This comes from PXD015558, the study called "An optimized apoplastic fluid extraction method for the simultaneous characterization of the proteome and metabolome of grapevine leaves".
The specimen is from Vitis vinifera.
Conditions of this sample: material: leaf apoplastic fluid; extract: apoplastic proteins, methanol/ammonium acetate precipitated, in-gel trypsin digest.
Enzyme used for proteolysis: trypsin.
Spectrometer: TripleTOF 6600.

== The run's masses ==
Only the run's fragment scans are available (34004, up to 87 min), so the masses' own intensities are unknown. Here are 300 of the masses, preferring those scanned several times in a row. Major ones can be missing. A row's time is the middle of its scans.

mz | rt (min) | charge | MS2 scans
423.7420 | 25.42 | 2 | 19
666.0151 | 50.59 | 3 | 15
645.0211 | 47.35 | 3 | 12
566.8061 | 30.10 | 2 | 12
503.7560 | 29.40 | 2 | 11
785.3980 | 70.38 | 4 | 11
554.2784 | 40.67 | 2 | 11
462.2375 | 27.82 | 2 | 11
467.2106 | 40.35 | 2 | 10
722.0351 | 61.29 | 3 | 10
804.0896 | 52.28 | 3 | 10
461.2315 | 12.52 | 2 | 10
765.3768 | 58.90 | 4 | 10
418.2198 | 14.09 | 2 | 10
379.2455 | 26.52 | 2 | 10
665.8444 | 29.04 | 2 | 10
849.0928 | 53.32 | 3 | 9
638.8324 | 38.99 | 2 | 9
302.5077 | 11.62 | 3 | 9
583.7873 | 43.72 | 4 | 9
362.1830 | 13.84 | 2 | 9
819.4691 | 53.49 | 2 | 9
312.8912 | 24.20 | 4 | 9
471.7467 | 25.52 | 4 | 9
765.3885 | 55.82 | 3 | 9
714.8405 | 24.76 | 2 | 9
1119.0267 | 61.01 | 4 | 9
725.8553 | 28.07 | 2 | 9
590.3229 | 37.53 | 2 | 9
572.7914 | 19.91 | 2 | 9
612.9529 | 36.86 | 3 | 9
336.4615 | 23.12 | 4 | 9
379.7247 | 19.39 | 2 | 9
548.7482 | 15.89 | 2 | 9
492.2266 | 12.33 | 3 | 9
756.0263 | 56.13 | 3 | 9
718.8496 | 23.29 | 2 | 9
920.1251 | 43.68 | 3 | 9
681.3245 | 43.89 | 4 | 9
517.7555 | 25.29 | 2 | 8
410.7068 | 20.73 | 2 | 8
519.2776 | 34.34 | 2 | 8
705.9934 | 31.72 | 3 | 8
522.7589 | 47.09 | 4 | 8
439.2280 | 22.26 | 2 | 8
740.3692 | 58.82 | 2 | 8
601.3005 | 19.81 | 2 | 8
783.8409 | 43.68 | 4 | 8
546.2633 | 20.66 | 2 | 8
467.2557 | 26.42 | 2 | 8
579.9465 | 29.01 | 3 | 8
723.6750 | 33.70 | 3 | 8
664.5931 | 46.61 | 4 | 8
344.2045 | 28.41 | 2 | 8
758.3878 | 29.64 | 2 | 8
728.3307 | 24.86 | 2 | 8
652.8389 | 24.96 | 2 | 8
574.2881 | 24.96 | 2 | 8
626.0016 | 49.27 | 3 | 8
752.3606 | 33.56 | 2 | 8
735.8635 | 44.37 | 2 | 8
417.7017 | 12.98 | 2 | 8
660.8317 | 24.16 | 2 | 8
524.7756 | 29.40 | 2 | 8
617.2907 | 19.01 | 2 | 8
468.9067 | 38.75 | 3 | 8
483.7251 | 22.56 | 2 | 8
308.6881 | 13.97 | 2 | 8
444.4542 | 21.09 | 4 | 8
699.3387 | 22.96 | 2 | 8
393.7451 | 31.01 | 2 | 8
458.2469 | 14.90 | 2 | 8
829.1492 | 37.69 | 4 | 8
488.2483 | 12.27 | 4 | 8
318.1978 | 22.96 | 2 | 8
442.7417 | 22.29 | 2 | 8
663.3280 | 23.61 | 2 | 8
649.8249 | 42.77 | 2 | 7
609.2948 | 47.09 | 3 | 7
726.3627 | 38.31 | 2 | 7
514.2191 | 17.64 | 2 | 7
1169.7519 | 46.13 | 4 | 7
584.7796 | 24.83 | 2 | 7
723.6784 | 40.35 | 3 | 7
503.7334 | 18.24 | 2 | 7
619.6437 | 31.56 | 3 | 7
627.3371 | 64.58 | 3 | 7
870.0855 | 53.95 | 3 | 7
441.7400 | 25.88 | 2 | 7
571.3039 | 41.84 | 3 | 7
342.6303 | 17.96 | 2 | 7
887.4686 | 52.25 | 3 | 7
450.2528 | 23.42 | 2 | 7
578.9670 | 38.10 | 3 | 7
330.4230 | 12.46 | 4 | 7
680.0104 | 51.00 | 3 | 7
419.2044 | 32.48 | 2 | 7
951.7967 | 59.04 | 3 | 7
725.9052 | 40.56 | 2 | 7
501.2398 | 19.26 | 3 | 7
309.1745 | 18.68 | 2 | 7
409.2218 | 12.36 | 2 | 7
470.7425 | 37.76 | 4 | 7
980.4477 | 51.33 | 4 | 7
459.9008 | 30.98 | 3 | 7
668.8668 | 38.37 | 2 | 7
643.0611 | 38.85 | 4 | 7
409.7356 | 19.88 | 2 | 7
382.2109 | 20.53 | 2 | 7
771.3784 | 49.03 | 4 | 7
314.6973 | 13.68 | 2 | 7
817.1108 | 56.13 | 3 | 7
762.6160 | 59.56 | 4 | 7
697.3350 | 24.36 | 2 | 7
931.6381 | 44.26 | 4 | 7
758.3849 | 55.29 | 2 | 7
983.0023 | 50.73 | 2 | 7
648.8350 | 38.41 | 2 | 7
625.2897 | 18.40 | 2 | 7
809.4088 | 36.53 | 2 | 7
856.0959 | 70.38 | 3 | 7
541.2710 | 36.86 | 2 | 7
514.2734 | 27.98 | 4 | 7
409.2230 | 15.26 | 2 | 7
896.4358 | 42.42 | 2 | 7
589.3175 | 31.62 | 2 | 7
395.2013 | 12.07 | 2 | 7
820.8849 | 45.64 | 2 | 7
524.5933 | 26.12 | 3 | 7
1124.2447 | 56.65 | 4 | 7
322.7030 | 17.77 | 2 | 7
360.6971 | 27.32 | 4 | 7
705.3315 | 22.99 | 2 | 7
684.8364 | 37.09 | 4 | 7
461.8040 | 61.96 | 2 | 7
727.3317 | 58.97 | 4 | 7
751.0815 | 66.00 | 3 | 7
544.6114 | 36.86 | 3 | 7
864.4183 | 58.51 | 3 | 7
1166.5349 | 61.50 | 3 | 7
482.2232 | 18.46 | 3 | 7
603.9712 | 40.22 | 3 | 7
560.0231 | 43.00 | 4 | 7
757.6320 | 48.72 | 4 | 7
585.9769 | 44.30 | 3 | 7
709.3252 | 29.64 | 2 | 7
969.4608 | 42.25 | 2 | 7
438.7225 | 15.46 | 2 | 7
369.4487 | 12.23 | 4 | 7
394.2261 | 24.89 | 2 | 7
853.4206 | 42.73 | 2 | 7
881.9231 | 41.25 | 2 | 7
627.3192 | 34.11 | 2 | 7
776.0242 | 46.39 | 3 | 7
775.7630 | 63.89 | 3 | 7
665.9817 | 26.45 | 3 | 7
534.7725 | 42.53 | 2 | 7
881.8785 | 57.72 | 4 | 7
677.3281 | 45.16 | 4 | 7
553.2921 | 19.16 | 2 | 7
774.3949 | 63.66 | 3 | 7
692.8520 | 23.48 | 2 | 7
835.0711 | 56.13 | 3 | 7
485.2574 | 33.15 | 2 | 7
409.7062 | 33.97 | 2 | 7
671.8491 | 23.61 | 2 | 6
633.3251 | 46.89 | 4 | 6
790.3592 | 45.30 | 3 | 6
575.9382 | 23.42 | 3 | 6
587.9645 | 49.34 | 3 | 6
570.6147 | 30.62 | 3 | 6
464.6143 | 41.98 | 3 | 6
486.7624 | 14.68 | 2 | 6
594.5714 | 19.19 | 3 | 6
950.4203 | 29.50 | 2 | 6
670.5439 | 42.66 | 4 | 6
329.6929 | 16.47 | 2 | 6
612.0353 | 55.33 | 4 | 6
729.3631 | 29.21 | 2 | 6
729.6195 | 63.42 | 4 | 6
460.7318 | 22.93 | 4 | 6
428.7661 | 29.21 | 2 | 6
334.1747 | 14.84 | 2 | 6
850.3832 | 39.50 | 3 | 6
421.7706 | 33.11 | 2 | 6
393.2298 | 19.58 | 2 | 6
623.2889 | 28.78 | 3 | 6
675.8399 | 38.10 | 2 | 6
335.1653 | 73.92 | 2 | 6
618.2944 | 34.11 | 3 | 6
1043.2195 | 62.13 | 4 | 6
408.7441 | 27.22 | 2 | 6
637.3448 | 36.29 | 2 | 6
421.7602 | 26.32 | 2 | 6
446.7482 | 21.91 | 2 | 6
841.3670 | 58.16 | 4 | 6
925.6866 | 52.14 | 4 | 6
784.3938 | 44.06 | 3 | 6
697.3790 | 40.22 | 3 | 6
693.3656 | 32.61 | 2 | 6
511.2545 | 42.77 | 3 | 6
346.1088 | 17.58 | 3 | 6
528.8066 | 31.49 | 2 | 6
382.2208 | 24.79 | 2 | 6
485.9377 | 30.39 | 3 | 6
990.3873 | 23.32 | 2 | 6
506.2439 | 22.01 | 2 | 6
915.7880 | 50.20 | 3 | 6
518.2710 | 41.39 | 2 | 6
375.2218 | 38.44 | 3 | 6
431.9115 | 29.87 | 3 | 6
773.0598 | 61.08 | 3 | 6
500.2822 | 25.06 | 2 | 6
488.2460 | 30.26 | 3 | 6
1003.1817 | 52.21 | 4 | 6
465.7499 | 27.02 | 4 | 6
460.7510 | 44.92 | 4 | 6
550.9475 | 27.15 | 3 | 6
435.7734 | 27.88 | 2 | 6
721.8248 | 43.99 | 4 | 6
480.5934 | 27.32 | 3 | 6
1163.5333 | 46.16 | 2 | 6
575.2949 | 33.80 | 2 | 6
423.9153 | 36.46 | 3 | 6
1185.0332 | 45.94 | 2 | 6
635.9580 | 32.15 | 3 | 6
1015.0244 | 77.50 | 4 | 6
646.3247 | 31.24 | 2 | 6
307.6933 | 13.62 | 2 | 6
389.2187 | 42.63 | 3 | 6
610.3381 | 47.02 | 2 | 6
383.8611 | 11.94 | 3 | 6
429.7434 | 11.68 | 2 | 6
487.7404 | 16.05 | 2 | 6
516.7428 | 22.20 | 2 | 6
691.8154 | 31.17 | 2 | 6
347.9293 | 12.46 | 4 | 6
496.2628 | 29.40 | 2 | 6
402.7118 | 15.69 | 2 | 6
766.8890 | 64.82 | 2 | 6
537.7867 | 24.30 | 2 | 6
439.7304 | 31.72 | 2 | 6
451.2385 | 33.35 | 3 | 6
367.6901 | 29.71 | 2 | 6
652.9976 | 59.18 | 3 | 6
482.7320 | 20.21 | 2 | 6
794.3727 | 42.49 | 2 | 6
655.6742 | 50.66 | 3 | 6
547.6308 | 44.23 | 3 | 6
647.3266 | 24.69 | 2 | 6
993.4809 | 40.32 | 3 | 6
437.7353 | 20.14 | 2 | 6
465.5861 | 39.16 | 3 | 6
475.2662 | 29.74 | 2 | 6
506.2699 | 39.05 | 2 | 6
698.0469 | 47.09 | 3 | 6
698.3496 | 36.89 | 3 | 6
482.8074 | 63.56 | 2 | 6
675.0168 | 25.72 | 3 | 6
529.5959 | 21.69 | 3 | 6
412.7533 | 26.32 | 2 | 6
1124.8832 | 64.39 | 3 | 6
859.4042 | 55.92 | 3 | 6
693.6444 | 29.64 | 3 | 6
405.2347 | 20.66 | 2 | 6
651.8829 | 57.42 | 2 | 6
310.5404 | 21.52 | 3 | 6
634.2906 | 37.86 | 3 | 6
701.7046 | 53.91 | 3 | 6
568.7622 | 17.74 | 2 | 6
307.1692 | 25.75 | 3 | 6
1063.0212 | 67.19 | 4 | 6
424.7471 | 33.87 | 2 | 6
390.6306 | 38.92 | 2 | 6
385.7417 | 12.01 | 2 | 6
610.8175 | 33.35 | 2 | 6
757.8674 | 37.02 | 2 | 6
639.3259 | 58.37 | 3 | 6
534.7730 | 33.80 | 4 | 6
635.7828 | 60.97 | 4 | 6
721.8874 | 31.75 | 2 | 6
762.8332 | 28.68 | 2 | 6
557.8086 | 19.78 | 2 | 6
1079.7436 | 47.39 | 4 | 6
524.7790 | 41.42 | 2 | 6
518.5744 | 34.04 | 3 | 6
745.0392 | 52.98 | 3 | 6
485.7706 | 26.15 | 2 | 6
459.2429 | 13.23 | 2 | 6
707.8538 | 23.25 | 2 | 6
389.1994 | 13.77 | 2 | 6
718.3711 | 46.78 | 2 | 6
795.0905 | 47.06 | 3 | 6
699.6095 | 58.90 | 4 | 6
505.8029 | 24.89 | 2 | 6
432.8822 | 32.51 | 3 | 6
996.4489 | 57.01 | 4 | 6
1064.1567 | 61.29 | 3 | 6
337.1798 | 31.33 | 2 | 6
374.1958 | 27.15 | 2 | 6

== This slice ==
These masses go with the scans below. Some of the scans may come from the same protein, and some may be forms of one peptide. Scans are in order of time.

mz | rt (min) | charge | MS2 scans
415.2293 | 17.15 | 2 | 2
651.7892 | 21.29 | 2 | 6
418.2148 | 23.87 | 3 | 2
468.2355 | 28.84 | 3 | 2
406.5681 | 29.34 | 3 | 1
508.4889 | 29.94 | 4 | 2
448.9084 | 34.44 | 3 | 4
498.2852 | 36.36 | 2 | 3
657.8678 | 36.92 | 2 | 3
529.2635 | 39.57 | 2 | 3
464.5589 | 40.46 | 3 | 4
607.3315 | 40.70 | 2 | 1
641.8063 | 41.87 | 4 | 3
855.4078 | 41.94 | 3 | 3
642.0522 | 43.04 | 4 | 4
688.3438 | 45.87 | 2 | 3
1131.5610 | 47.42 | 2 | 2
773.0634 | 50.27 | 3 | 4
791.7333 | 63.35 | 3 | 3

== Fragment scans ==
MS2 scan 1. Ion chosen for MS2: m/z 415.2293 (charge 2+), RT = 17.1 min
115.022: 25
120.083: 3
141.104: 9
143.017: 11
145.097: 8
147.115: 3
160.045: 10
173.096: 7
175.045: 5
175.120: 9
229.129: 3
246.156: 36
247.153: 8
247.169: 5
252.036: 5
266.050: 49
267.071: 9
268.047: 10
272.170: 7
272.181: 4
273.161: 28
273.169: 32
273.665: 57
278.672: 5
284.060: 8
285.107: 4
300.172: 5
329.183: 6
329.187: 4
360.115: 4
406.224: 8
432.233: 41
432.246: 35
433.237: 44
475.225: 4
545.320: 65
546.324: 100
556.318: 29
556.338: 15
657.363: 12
Assigned peaks:
m/z 145.097: a2
m/z 173.096: b2
m/z 175.120: y1
m/z 278.672: y5^2+
m/z 329.187: y6^2+
m/z 406.224: precursor-18^2+
m/z 556.318: y5
m/z 657.363: y6
Best match: TATPNIGR, probability 0.50
Source protein: Venom phosphodiesterase 1 (PDE1, A0A438J939), if the peptide is right

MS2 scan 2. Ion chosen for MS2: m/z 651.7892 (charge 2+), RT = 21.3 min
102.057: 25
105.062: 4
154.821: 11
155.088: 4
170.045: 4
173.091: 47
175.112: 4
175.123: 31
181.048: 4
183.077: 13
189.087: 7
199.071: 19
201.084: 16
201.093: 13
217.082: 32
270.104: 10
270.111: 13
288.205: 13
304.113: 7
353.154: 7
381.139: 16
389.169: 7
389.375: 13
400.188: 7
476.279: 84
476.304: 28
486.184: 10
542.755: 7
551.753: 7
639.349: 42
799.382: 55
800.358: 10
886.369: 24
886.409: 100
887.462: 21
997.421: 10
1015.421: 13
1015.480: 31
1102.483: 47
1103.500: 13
Assigned peaks:
m/z 102.057: a1
m/z 173.091: a2
m/z 175.123: y1
m/z 183.077: b2-18
m/z 189.087: int ST
m/z 199.071: int SE-18
m/z 201.084: b2
m/z 217.082: int SE
m/z 270.111: b3-18
m/z 288.205: y2
m/z 304.113: int SES
m/z 400.188: y6^2+
m/z 476.279: y4
m/z 486.184: b5-18
m/z 542.755: y9-18^2+
m/z 551.753: y9^2+
m/z 639.349: y5
m/z 799.382: y6
m/z 886.409: y7
m/z 997.421: y8-18
m/z 1015.480: y8
m/z 1102.483: y9
m/z 1103.500: y9 13C
Best match: EASESC[Carbamidomethyl]YSTIR, probability 0.99
Source protein: Lysosomal Pro-X carboxypeptidase (VIT_06s0061g01010, F6GW68)

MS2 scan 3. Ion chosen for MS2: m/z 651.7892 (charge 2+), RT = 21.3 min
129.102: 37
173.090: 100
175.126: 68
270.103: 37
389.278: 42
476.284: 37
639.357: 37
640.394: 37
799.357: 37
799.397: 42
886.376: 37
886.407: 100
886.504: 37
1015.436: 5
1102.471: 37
The same precursor as scan 2 and at about the same time. Shared peaks include scan 2's y4, y5, y7 and y9.
Assigned peaks:
m/z 173.090: a2
m/z 270.103: b3-18
m/z 476.284: y4
m/z 639.357: y5
m/z 799.357: y6
m/z 886.407: y7
m/z 1015.436: y8
m/z 1102.471: y9
Best match: EASESC[Carbamidomethyl]YSTIR, probability 0.99
Source protein: Lysosomal Pro-X carboxypeptidase (VIT_06s0061g01010, F6GW68)

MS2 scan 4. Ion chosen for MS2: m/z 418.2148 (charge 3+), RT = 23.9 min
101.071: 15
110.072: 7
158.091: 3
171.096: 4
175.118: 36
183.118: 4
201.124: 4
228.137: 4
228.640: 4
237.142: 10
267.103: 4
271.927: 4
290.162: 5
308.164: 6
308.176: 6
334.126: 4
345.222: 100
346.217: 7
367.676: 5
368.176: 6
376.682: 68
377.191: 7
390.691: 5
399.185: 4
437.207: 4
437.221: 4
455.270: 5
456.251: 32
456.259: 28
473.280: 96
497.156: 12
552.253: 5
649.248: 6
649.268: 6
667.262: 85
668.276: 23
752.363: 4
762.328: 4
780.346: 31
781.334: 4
Assigned peaks:
m/z 101.071: imm(Q)
m/z 110.072: imm(H)
m/z 158.091: y1-17
m/z 175.118: y1
m/z 237.142: y4^2+
m/z 267.103: int HE
m/z 290.162: b3-18
m/z 308.176: b3
m/z 334.126: b6^2+
m/z 345.222: y3
m/z 390.691: b7^2+
m/z 437.221: b4
m/z 455.270: y4-18
m/z 456.259: y4-17
m/z 473.280: y4
m/z 497.156: int HEDD
m/z 552.253: b5
m/z 649.248: b6-18
m/z 667.262: b6
m/z 668.276: b6 13C
m/z 752.363: a7
m/z 762.328: b7-18
m/z 780.346: b7
Best match: GLHEDDIQGIR, probability 0.99
Source protein: Peptidase metallopeptidase domain-containing protein (VIT_14s0066g01960, F6HV36)

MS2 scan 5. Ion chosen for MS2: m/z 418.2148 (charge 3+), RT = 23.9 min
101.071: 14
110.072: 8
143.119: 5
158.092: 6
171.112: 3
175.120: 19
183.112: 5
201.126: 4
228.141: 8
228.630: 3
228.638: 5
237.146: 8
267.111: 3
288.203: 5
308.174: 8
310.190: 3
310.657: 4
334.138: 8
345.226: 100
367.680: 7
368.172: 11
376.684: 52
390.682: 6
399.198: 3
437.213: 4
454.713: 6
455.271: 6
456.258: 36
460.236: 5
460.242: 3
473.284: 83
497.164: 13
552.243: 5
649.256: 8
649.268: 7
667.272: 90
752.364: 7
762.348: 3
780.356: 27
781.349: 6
Same precursor as scan 4 and at about the same time. The peaks in common include that scan's b5, b6, b7, b7^2+, y1, y3, y4 and y4^2+.
Assigned peaks:
m/z 101.071: imm(Q)
m/z 110.072: imm(H)
m/z 143.119: a2
m/z 158.092: y1-17
m/z 171.112: b2
m/z 175.120: y1
m/z 228.630: y4-17^2+
m/z 237.146: y4^2+
m/z 267.111: int HE
m/z 288.203: y2
m/z 308.174: b3
m/z 334.138: b6^2+
m/z 345.226: y3
m/z 390.682: b7^2+
m/z 437.213: b4
m/z 454.713: b8^2+
m/z 455.271: y4-18
m/z 456.258: y4-17
m/z 473.284: y4
m/z 497.164: int HEDD
m/z 552.243: b5
m/z 649.256: b6-18
m/z 667.272: b6
m/z 752.364: a7
m/z 762.348: b7-18
m/z 780.356: b7
m/z 781.349: b7 13C
Best match: GLHEDDIQGIR, probability 0.99
Source protein: Peptidase metallopeptidase domain-containing protein (VIT_14s0066g01960, F6HV36)

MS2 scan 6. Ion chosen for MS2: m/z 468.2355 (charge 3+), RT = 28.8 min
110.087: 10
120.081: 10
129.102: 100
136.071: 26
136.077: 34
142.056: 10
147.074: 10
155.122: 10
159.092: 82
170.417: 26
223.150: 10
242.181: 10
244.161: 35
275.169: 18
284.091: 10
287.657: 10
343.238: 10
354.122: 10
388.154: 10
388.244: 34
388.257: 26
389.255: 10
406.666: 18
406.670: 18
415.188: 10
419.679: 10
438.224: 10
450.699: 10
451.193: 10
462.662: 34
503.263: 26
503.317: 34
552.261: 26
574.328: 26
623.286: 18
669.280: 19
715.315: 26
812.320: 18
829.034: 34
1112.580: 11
Assigned peaks:
m/z 136.077: imm(Y)
m/z 147.074: y1
m/z 159.092: imm(W)
m/z 275.169: y2
m/z 287.657: y5^2+
m/z 388.257: y3
m/z 389.255: y3 13C
m/z 406.670: b6-17^2+
m/z 415.188: b6^2+
m/z 450.699: b7^2+
m/z 451.193: b7^2+ 13C
m/z 503.263: y4
m/z 552.261: b4
m/z 574.328: y5
m/z 715.315: b5
m/z 812.320: b6-17
Best match: WIHDYNADLKQ, probability 0.90
Source protein: Lysosomal Pro-X carboxypeptidase (VitviT2T_016832, A0ABY9CSR2)

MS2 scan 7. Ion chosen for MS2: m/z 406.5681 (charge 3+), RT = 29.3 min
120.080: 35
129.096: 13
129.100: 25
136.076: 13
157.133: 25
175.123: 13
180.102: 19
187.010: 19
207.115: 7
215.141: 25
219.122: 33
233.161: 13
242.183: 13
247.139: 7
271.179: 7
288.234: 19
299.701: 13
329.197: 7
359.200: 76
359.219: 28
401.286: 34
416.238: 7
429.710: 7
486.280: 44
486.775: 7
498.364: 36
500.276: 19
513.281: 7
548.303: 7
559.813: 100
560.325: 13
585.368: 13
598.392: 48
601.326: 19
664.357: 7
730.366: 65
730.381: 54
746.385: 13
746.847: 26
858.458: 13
Assigned peaks:
m/z 120.080: imm(F)
m/z 175.123: y1
m/z 180.102: y3^2+
m/z 242.183: int LK
m/z 247.139: b2
m/z 359.200: y3
m/z 486.280: y8^2+
m/z 486.775: y8^2+ 13C
m/z 513.281: b9-18^2+
m/z 559.813: y9^2+
m/z 601.326: y5
m/z 730.366: y6
m/z 746.385: b6
m/z 858.458: y7
Best match: VFLKEELPSR, probability 0.99
Source protein: Venom phosphodiesterase 1 (PDE1, A0A438J939)

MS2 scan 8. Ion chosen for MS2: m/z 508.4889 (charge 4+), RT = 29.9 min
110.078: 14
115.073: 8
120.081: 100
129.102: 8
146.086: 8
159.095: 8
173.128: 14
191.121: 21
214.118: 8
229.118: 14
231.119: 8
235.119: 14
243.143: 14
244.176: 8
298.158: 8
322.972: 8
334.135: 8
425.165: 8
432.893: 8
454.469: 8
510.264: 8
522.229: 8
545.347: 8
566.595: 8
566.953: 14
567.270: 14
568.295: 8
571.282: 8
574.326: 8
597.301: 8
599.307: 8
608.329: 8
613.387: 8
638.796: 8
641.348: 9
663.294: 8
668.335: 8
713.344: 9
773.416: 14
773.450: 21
Assigned peaks:
m/z 120.081: imm(F)
m/z 129.102: y1-18
m/z 191.121: a2
m/z 334.135: b3
m/z 510.264: y4
m/z 522.229: int PHTGE
m/z 566.595: y15^3+
m/z 597.301: y5
m/z 668.335: y6
Best match: FADPHTGEIFTM[Oxidation]ASHEPK, probability 0.60
Source protein: Venom phosphodiesterase 1 (PDE1, A0A438J939), if the peptide is right

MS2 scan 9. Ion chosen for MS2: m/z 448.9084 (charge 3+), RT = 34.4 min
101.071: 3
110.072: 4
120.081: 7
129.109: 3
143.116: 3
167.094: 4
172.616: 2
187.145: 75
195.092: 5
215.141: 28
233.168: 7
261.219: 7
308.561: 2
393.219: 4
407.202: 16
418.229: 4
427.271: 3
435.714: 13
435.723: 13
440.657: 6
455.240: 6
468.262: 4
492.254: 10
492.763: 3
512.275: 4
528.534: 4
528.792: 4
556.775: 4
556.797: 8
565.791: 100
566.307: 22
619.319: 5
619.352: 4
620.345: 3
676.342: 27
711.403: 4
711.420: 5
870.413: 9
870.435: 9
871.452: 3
Assigned peaks:
m/z 110.072: imm(H)
m/z 120.081: imm(F)
m/z 187.145: a2
m/z 215.141: b2
m/z 393.219: y3
m/z 407.202: y7^2+
m/z 435.714: y8^2+
m/z 455.240: int FIGH
m/z 492.254: y9^2+
m/z 492.763: y9^2+ 13C
m/z 556.775: y10-18^2+
m/z 565.791: y10^2+
m/z 619.319: y5
m/z 676.342: y6
m/z 870.413: y8
Best match: TIFIGHGPEFAR, probability 0.99
Source protein: Venom phosphodiesterase 1 (PDE1, A0A438J939)

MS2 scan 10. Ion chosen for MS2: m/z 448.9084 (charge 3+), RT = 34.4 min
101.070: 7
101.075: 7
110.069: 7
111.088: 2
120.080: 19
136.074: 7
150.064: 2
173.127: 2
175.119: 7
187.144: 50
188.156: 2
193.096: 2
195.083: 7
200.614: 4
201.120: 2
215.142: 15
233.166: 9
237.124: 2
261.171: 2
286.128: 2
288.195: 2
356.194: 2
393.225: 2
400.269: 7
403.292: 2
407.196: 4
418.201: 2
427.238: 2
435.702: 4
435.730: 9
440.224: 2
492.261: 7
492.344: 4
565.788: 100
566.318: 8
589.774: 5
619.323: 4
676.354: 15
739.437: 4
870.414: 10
The same precursor as scan 9 and at about the same time. Shared peaks include scan 9's b2, y3, y5, y6, y7^2+, y8, y9^2+ and y10^2+.
Assigned peaks:
m/z 110.069: imm(H)
m/z 120.080: imm(F)
m/z 175.119: y1
m/z 187.144: a2
m/z 215.142: b2
m/z 393.225: y3
m/z 407.196: y7^2+
m/z 435.702: y8^2+
m/z 492.261: y9^2+
m/z 565.788: y10^2+
m/z 619.323: y5
m/z 676.354: y6
m/z 870.414: y8
Best match: TIFIGHGPEFAR, probability 0.99
Source protein: Venom phosphodiesterase 1 (PDE1, A0A438J939)

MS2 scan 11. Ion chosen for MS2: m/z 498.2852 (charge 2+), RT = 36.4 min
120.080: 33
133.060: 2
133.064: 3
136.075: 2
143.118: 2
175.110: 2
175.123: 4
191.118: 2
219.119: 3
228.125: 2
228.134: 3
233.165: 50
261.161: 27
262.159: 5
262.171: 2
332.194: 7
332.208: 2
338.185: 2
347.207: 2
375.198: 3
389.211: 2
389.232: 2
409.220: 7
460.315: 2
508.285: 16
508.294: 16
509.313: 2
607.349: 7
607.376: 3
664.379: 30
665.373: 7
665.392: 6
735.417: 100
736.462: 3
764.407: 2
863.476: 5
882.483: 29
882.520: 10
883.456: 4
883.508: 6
Assigned peaks:
m/z 120.080: imm(F)
m/z 136.075: imm(Y)
m/z 175.123: y1
m/z 228.134: int AGV
m/z 233.165: a2
m/z 261.161: b2
m/z 262.159: b2 13C
m/z 332.194: b3
m/z 338.185: y2
m/z 375.198: int FAGV
m/z 389.211: b4
m/z 409.220: y3
m/z 508.285: y4
m/z 607.349: y5
m/z 664.379: y6
m/z 665.373: y6 13C
m/z 665.392: y6 13C
m/z 735.417: y7
m/z 882.483: y8
Best match: IFAGVVAYR, probability 0.99
Source protein: Lysosomal Pro-X carboxypeptidase (VIT_06s0061g01010, F6GW68)

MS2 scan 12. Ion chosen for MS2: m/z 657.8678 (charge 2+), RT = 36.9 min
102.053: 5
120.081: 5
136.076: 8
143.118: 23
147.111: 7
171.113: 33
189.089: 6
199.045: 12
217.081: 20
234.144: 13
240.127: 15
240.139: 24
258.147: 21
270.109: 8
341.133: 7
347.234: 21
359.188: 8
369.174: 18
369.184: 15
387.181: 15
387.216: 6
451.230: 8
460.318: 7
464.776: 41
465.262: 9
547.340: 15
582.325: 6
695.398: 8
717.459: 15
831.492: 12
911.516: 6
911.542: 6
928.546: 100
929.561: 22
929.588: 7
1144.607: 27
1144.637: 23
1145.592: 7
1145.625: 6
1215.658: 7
Assigned peaks:
m/z 102.053: imm(E)
m/z 143.118: a2
m/z 147.111: y1
m/z 171.113: b2
m/z 189.089: int SE-28
m/z 217.081: int SE
m/z 234.144: y2
m/z 240.139: b3-18
m/z 258.147: b3
m/z 347.234: y3
m/z 359.188: a4
m/z 369.174: b4-18
m/z 387.181: b4
m/z 460.318: y4
m/z 464.776: y9^2+
m/z 547.340: y5
m/z 582.325: int PNGLSI
m/z 717.459: y7
m/z 831.492: y8
m/z 911.516: y9-17
m/z 928.546: y9
m/z 929.561: y9 13C
m/z 1144.607: y11
m/z 1145.592: y11 13C
m/z 1145.625: y11 13C
m/z 1215.658: y12
Best match: VASEPNGLSILSK, probability 0.85; else VASEPNGISILSK, probability 0.10
I/L variants: identical fragment masses.
Source protein: Lysosomal Pro-X carboxypeptidase (VIT_06s0061g01010, F6GW68)

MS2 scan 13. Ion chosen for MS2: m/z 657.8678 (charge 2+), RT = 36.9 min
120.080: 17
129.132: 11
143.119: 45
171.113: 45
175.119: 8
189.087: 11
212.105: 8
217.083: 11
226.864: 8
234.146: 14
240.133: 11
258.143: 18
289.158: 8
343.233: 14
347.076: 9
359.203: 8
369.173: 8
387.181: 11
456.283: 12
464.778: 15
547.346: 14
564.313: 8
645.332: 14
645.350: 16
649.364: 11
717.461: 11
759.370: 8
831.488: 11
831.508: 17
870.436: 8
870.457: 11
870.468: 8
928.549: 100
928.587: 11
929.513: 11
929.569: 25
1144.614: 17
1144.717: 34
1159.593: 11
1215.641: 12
Same precursor as scan 12 and at about the same time. Shared peaks include scan 12's y2, y5, y7, y8, y9, y9^2+, y11 and y12.
Assigned peaks:
m/z 143.119: a2
m/z 171.113: b2
m/z 189.087: int SE-28
m/z 212.105: int PN
m/z 217.083: int SE
m/z 234.146: y2
m/z 240.133: b3-18
m/z 258.143: b3
m/z 369.173: b4-18
m/z 387.181: b4
m/z 464.778: y9^2+
m/z 547.346: y5
m/z 564.313: y11-17^2+
m/z 649.364: precursor-17^2+
m/z 717.461: y7
m/z 831.488: y8
m/z 928.549: y9
m/z 1144.614: y11
m/z 1215.641: y12
Best match: VASEPNGLSILSK, probability 0.85; else VASEPNGISILSK, probability 0.10
I/L variants: identical fragment masses.
Source protein: Lysosomal Pro-X carboxypeptidase (VIT_06s0061g01010, F6GW68)

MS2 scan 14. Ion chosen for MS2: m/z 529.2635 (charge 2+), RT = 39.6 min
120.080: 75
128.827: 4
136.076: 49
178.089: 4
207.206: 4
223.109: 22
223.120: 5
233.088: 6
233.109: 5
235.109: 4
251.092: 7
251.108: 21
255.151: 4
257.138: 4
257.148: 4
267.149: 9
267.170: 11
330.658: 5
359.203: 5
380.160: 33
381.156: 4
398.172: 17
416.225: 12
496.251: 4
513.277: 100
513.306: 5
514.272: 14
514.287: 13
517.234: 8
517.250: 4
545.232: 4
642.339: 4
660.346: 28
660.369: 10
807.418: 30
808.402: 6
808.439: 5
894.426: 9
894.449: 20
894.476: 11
Assigned peaks:
m/z 120.080: imm(F)
m/z 136.076: imm(Y)
m/z 223.109: a2
m/z 233.088: b2-18
m/z 235.109: int SF
m/z 251.108: b2
m/z 255.151: y2-17
m/z 257.138: y5^2+
m/z 359.203: y3
m/z 380.160: b3-18
m/z 398.172: b3
m/z 416.225: y4
m/z 496.251: y5-17
m/z 513.277: y5
m/z 514.272: y5 13C
m/z 514.287: y5 13C
m/z 517.250: a4
m/z 545.232: b4
m/z 642.339: y6-18
m/z 660.346: y6
m/z 807.418: y7
m/z 894.449: y8
Best match: YSFFPGSPR, probability 0.90
Source protein: Peptidase metallopeptidase domain-containing protein (VIT_14s0066g01960, F6HV36)

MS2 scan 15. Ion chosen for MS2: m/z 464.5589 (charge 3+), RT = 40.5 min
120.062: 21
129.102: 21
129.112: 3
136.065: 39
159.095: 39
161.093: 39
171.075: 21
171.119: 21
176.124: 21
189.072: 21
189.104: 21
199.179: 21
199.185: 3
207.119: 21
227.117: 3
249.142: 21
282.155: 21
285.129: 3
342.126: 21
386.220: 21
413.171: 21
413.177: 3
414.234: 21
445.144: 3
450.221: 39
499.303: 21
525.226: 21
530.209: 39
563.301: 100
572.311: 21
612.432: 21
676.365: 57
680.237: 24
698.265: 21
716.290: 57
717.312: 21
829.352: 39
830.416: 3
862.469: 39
Assigned peaks:
m/z 129.112: imm(R)
m/z 159.095: imm(W)
m/z 161.093: a2
m/z 171.075: b2-18
m/z 282.155: y4^2+
m/z 342.126: int DPE
m/z 386.220: y3-64
m/z 413.177: int PEW
m/z 450.221: y3
m/z 499.303: y4-64
m/z 530.209: b5
m/z 563.301: y4
m/z 676.365: y5
m/z 698.265: b6-18
m/z 716.290: b6
m/z 829.352: b7
m/z 862.469: y6
Best match: STDPEWLIM[Oxidation]QR, probability 0.90
Source protein: Lysosomal Pro-X carboxypeptidase (VIT_06s0061g01010, F6GW68)

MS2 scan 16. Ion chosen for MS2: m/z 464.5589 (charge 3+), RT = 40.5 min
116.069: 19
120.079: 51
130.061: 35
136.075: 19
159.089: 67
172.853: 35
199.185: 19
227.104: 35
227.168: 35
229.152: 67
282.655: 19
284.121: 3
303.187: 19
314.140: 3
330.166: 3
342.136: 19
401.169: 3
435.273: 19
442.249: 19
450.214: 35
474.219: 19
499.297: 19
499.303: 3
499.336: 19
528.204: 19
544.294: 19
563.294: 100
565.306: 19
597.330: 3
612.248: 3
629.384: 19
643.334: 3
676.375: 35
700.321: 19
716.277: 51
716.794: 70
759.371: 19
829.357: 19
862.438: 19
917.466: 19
Same precursor as scan 15 and at about the same time. The peaks in common include scan 15's b6, b7, y3, y4 and y5.
Assigned peaks:
m/z 159.089: imm(W)
m/z 303.187: y2
m/z 330.166: y5-17^2+
m/z 401.169: b4
m/z 450.214: y3
m/z 499.297: y4-64
m/z 528.204: int DPEW
m/z 563.294: y4
m/z 676.375: y5
m/z 716.277: b6
m/z 829.357: b7
m/z 862.438: y6
Best match: STDPEWLIM[Oxidation]QR, probability 0.99
Source protein: Lysosomal Pro-X carboxypeptidase (VIT_06s0061g01010, F6GW68)

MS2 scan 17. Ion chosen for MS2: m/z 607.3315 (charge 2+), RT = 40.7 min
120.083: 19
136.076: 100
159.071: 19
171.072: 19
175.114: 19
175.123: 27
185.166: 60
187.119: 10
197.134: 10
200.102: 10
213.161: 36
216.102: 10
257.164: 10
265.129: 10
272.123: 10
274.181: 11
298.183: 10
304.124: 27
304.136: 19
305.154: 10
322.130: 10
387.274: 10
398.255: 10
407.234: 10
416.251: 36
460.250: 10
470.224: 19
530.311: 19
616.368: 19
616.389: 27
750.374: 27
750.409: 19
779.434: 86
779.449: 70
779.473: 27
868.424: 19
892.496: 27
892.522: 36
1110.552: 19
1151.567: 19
Assigned peaks:
m/z 136.076: imm(Y)
m/z 159.071: b2
m/z 175.123: y1
m/z 257.164: y2-17
m/z 274.181: y2
m/z 304.124: b3-18
m/z 322.130: b3
m/z 387.274: y3
m/z 616.368: y5
m/z 779.434: y6
m/z 892.522: y7
Best match: GTYLYTQLVR, probability 0.99
Source protein: Sialate O-acetylesterase domain-containing protein (VIT_18s0001g09870, F6GZY1)

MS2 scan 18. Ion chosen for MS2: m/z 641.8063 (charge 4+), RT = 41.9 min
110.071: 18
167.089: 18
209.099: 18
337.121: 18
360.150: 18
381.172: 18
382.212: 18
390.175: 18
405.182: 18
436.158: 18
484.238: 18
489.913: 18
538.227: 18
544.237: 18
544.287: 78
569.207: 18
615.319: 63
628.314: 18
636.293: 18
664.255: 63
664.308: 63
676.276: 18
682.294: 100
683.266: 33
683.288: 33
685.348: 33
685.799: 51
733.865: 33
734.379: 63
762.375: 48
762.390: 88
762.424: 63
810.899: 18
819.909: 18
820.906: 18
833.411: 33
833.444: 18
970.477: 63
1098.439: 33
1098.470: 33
Assigned peaks:
m/z 110.071: imm(H)
m/z 209.099: int AH
m/z 360.150: int PFD
m/z 381.172: b8-18^2+
m/z 390.175: b8^2+
m/z 405.182: b4-18
m/z 538.227: b5
m/z 544.287: y5
m/z 615.319: y6
m/z 628.314: y12^2+
m/z 664.255: b7-18
m/z 682.294: b7
m/z 683.288: b7 13C
m/z 685.348: y14^2+
m/z 733.865: y15^2+
m/z 762.390: y7
m/z 810.899: y17-18^2+
m/z 819.909: y17^2+
m/z 833.411: y8
m/z 970.477: y9
m/z 1098.439: b11
Best match: LDHGDGSPFDGPGGTIAHAFAPTNGR, probability 0.90
Source protein: Peptidase metallopeptidase domain-containing protein (VIT_14s0066g01960, F6HV36)

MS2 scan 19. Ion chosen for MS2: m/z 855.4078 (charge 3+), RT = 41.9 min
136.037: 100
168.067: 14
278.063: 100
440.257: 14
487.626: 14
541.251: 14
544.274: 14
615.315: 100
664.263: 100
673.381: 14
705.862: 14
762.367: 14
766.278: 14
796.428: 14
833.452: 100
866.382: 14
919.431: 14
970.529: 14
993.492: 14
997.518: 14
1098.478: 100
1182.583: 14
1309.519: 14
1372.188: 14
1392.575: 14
Assigned peaks:
m/z 544.274: y5
m/z 615.315: y6
m/z 664.263: b7-18
m/z 762.367: y7
m/z 833.452: y8
m/z 866.382: b18^2+
m/z 1098.478: b11
m/z 1309.519: b14
m/z 1392.575: b15-18
Best match: LDHGDGSPFDGPGGTIAHAFAPTNGR, probability 0.60
Source protein: Peptidase metallopeptidase domain-containing protein (VIT_14s0066g01960, F6HV36), if the peptide is right

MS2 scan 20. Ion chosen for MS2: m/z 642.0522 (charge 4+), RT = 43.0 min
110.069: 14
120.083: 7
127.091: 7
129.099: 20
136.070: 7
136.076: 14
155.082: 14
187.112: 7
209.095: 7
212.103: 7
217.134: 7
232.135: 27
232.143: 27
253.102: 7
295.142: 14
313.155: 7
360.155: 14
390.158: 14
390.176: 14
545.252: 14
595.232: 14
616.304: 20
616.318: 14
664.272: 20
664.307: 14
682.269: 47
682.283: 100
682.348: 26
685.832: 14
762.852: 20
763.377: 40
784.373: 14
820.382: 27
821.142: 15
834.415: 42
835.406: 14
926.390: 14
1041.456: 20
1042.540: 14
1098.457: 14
Relative to scan 18, this peptide measures about 0.98 Da heavier. The peaks in common include that scan's b7, b8^2+ and b11. Shifted by that mass, divided by the ion's charge: that scan's y6 to 616.304, y7 to 763.377, y14^2+ to 685.832, y17^2+ to 820.382.
Assigned peaks:
m/z 110.069: imm(H)
m/z 120.083: imm(F)
m/z 155.082: int GP
m/z 212.103: b4^2+
m/z 232.143: y2
m/z 313.155: int PGGT
m/z 360.155: int PFD
m/z 390.176: b8^2+
m/z 545.252: y5
m/z 595.232: b6
m/z 616.304: y6
m/z 664.272: b7-18
m/z 682.283: b7
m/z 685.832: y14^2+
m/z 762.852: y16^2+
m/z 763.377: y7
m/z 820.382: y17^2+
m/z 834.415: y8
m/z 835.406: y8 13C
m/z 926.390: b9
m/z 1041.456: b10
m/z 1042.540: y10
m/z 1098.457: b11
Best match: LDHGDGSPFDGPGGTIAHAFAPTN[Deamidated]GR, probability 0.95
Source protein: Peptidase metallopeptidase domain-containing protein (VIT_14s0066g01960, F6HV36)

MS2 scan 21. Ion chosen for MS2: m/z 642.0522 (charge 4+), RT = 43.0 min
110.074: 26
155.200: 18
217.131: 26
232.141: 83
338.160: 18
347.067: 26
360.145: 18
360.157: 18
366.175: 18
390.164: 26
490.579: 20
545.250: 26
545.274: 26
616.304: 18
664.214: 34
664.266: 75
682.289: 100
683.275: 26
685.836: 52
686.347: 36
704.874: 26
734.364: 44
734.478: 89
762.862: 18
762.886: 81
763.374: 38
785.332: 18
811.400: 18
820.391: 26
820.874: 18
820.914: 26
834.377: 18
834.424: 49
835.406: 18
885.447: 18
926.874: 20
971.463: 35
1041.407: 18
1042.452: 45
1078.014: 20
Same precursor as scan 20 and at about the same time. Shared peaks include scan 20's b7, y2, y6, y7, y8, y14^2+ and y17^2+.
Assigned peaks:
m/z 110.074: imm(H)
m/z 232.141: y2
m/z 360.157: int PFD
m/z 366.175: b3
m/z 390.164: b8^2+
m/z 545.274: y5
m/z 616.304: y6
m/z 664.266: b7-18
m/z 682.289: b7
m/z 685.836: y14^2+
m/z 686.347: y14^2+ 13C
m/z 734.364: y15^2+
m/z 762.886: y16^2+
m/z 763.374: y7
m/z 811.400: y17-18^2+
m/z 820.391: y17^2+
m/z 834.424: y8
m/z 885.447: y18-17^2+
m/z 971.463: y9
m/z 1041.407: b10
Best match: LDHGDGSPFDGPGGTIAHAFAPTN[Deamidated]GR, probability 0.98
Source protein: Peptidase metallopeptidase domain-containing protein (VIT_14s0066g01960, F6HV36)

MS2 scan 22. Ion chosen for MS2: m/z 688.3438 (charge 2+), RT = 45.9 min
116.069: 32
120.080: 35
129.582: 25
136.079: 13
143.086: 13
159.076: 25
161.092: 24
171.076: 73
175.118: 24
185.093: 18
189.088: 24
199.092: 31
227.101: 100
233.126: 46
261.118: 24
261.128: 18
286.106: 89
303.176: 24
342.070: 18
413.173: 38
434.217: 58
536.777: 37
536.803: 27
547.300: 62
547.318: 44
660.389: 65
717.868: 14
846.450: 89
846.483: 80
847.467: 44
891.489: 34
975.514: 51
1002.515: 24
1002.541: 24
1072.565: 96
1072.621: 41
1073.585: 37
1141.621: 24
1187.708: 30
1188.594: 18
Compared with scan 16, the neutral mass is about 15.98 Da lighter. Moved by the same mass: that scan's y4 to 547.300, y5 to 660.389, y6 to 846.450.
Assigned peaks:
m/z 161.092: a2
m/z 171.076: b2-18
m/z 175.118: y1
m/z 189.088: b2
m/z 227.101: int PE
m/z 286.106: b3-18
m/z 303.176: y2
m/z 434.217: y3
m/z 536.777: y8^2+
m/z 547.300: y4
m/z 660.389: y5
m/z 846.450: y6
m/z 847.467: y6 13C
m/z 975.514: y7
m/z 1072.565: y8
m/z 1073.585: y8 13C
Best match: STDPEWLIMQR, probability 0.90
Source protein: Lysosomal Pro-X carboxypeptidase (VIT_06s0061g01010, F6GW68)

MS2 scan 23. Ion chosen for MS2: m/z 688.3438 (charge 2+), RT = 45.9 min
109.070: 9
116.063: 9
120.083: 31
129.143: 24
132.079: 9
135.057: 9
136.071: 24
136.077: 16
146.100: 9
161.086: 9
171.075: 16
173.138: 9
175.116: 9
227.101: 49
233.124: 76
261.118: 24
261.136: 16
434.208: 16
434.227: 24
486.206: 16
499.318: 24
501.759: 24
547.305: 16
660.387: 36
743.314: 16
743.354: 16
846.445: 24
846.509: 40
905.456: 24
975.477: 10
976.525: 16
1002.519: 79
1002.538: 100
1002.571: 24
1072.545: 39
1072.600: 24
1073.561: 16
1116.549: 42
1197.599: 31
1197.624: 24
The same precursor as scan 22 and at about the same time. The peaks in common include scan 22's y1, y3, y4, y5, y6 and y8.
Assigned peaks:
m/z 161.086: a2
m/z 171.075: b2-18
m/z 175.116: y1
m/z 434.227: y3
m/z 547.305: y4
m/z 660.387: y5
m/z 846.445: y6
m/z 975.477: y7
m/z 1072.545: y8
m/z 1073.561: y8 13C
Best match: STDPEWLIMQR, probability 0.90
Source protein: Lysosomal Pro-X carboxypeptidase (VIT_06s0061g01010, F6GW68)

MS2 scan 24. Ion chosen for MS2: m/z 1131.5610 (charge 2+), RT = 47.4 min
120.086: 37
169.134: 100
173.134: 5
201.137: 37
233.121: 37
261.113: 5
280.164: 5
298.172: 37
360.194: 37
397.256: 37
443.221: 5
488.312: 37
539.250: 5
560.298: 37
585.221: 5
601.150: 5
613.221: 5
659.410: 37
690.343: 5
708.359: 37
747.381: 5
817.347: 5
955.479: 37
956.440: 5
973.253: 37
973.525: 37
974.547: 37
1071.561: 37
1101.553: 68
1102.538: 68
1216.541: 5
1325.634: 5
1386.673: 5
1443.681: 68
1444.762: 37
Assigned peaks:
m/z 233.121: a2
m/z 261.113: b2
m/z 280.164: int PVT-18
m/z 298.172: int PVT
m/z 360.194: b3
m/z 443.221: b4-18
m/z 488.312: y4
m/z 560.298: b5
m/z 690.343: y6
m/z 747.381: y7
m/z 955.479: y9-18
m/z 956.440: y9-17
m/z 973.525: y9
m/z 1101.553: y11
m/z 1216.541: y12
m/z 1386.673: b14
m/z 1443.681: y15
Best match: YPVTVVC[Carbamidomethyl]GGIDGAPEGSDILSR, probability 0.90
Source protein: Lysosomal Pro-X carboxypeptidase (VIT_06s0061g01010, F6GW68)

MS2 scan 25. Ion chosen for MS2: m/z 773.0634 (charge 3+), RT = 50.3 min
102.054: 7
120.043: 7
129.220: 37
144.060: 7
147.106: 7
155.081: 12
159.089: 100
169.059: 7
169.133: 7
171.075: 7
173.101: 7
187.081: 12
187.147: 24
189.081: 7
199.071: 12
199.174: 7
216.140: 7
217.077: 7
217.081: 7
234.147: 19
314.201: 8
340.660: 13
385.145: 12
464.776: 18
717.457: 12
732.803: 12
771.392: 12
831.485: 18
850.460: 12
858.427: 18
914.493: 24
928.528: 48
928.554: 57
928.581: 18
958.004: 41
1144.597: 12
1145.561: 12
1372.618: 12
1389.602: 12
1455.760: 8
Compared with scan 12, the neutral mass is about 1002.45 Da heavier. Recurring here: scan 12's y2, y7, y8, y9, y9^2+ and y11. Shifted by that mass: that scan's b4 to 1389.602 (b12 here).
Assigned peaks:
m/z 102.054: a1
m/z 159.089: imm(W)
m/z 189.081: a2
m/z 199.071: b2-18
m/z 216.140: y2-18
m/z 217.081: b2
m/z 234.147: y2
m/z 385.145: b3-18
m/z 464.776: y9^2+
m/z 717.457: y7
m/z 831.485: y8
m/z 914.493: y17^2+
m/z 928.554: y9
m/z 958.004: y18^2+
m/z 1144.597: y11
m/z 1372.618: b12-17
m/z 1389.602: b12
Best match: ESWSEIDRVASEPNGLSILSK, probability 0.80; else ESWSEIDRVASEPNGISILSK, probability 0.10
I/L variants: identical fragment masses.
Source protein: Lysosomal Pro-X carboxypeptidase (VIT_06s0061g01010, F6GW68)

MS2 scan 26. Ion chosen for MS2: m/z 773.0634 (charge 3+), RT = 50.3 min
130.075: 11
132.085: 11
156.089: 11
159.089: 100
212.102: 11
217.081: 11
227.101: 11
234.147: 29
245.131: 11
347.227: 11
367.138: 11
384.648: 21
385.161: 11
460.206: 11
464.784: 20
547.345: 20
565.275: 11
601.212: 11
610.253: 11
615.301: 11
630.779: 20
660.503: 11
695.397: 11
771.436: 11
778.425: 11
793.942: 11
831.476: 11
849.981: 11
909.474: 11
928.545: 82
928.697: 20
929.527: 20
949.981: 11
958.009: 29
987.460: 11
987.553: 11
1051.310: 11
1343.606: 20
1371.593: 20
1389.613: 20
Against scan 12, this peptide measures about 1002.45 Da heavier. The peaks in common include that scan's y2, y3, y5, y8, y9 and y9^2+. Shifted by that mass: that scan's b4 to 1389.613 (b12 here).
Assigned peaks:
m/z 159.089: imm(W)
m/z 212.102: int PN
m/z 217.081: b2
m/z 227.101: int EP
m/z 234.147: y2
m/z 347.227: y3
m/z 385.161: b3-18
m/z 464.784: y9^2+
m/z 547.345: y5
m/z 601.212: b5-18
m/z 630.779: b11^2+
m/z 831.476: y8
m/z 849.981: y16^2+
m/z 928.545: y9
m/z 958.009: y18^2+
m/z 1371.593: b12-18
m/z 1389.613: b12
Best match: ESWSEIDRVASEPNGLSILSK, probability 0.80; else ESWSEIDRVASEPNGISILSK, probability 0.10
I/L variants: identical fragment masses.
Source protein: Lysosomal Pro-X carboxypeptidase (VIT_06s0061g01010, F6GW68)

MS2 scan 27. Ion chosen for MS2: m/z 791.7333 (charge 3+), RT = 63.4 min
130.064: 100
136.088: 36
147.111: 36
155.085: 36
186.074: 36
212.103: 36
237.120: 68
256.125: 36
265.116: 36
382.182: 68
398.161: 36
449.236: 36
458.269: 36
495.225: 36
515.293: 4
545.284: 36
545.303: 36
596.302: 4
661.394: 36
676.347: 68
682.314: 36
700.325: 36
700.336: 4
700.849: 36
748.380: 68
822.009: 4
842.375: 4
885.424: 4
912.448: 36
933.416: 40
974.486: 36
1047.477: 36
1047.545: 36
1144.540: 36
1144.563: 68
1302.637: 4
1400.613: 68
Assigned peaks:
m/z 237.120: a2
m/z 256.125: int PGT
m/z 265.116: b2
m/z 449.236: int LTYA
m/z 458.269: y4
m/z 545.303: y5
m/z 676.347: y6
m/z 700.336: y13^2+
m/z 700.849: y13^2+ 13C
m/z 748.380: y14-17^2+
m/z 1047.477: y9
m/z 1144.563: y10
m/z 1302.637: y12
Best match: TYLTYAFLPGTPNWAMSPVSR with an M+1 precursor, probability 0.90
Source protein: Peptidase metallopeptidase domain-containing protein (VIT_14s0066g01960, F6HV36)

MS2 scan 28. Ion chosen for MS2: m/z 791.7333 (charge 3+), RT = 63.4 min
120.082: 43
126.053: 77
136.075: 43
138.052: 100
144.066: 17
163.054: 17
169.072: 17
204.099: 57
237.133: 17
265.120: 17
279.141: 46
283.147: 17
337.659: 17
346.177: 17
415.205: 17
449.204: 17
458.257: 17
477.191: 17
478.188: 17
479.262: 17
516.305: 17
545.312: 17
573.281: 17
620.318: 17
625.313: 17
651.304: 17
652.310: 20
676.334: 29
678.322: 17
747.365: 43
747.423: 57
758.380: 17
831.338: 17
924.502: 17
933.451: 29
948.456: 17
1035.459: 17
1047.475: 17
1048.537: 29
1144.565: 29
Assigned peaks:
m/z 120.082: imm(F)
m/z 136.075: imm(Y)
m/z 265.120: b2
m/z 458.257: y4
m/z 479.262: b4
m/z 545.312: y5
m/z 676.334: y6
m/z 747.365: y7
m/z 933.451: y8
m/z 1047.475: y9
m/z 1144.565: y10
Best match: TYLTYAFLPGTPNWAMSPVSR with an M+1 precursor, probability 0.90
Source protein: Peptidase metallopeptidase domain-containing protein (VIT_14s0066g01960, F6HV36)

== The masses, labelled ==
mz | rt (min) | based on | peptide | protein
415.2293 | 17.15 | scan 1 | TATPNIGR (only a guess) | PDE1, if the peptide is right
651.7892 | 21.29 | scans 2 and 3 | EASESC[Carbamidomethyl]YSTIR | Lysosomal Pro-X carboxypeptidase (F6GW68)
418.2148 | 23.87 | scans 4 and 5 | GLHEDDIQGIR | Peptidase metallopeptidase domain-containing protein (F6HV36)
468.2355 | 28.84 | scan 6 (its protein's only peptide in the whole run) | WIHDYNADLKQ | Lysosomal Pro-X carboxypeptidase (A0ABY9CSR2) (rests on one peptide)
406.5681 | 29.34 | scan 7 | VFLKEELPSR | PDE1
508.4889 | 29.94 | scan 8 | FADPHTGEIFTM[Oxidation]ASHEPK (uncertain) | PDE1, if the peptide is right
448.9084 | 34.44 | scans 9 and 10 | TIFIGHGPEFAR | PDE1
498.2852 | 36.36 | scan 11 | IFAGVVAYR | Lysosomal Pro-X carboxypeptidase (F6GW68)
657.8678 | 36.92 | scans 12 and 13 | VASEPNGLSILSK | Lysosomal Pro-X carboxypeptidase (F6GW68)
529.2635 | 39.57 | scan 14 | YSFFPGSPR | Peptidase metallopeptidase domain-containing protein (F6HV36)
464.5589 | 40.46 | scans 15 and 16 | STDPEWLIM[Oxidation]QR | Lysosomal Pro-X carboxypeptidase (F6GW68)
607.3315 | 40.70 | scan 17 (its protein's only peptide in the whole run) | GTYLYTQLVR | Sialate O-acetylesterase domain-containing protein (F6GZY1) (rests on one peptide)
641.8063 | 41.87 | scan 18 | LDHGDGSPFDGPGGTIAHAFAPTNGR | Peptidase metallopeptidase domain-containing protein (F6HV36)
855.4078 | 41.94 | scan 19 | LDHGDGSPFDGPGGTIAHAFAPTNGR (uncertain) | Peptidase metallopeptidase domain-containing protein (F6HV36), if the peptide is right
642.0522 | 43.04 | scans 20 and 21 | LDHGDGSPFDGPGGTIAHAFAPTN[Deamidated]GR | Peptidase metallopeptidase domain-containing protein (F6HV36)
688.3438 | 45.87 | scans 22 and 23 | STDPEWLIMQR | Lysosomal Pro-X carboxypeptidase (F6GW68)
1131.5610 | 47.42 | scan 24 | YPVTVVC[Carbamidomethyl]GGIDGAPEGSDILSR | Lysosomal Pro-X carboxypeptidase (F6GW68)
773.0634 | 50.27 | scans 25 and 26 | ESWSEIDRVASEPNGLSILSK (I or L uncertain) | Lysosomal Pro-X carboxypeptidase (F6GW68)
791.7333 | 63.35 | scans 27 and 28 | TYLTYAFLPGTPNWAMSPVSR with an M+1 precursor | Peptidase metallopeptidase domain-containing protein (F6HV36)

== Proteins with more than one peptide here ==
- Scans 2, 3, 11, 12, 13, 15, 16, 22, 23, 24, 25 and 26: 6 peptides of Lysosomal Pro-X carboxypeptidase (VIT_06s0061g01010, F6GW68). These scans cover residues 221-252, 286-316 and 445-455 of its 977 residues.
- Scans 4, 5, 14, 18, 20, 21, 27 and 28: 4 peptides of Peptidase metallopeptidase domain-containing protein (VIT_14s0066g01960, F6HV36). These scans cover residues 174-182, 188-208, 239-264 and 319-329 of its 334 residues. Scan 19 may belong here too.
- Scans 7, 9 and 10: 2 peptides of Venom phosphodiesterase 1 (PDE1, A0A438J939). These scans cover residues 352-361 and 408-419 of its 511 residues. Scans 1 and 8 may belong here too.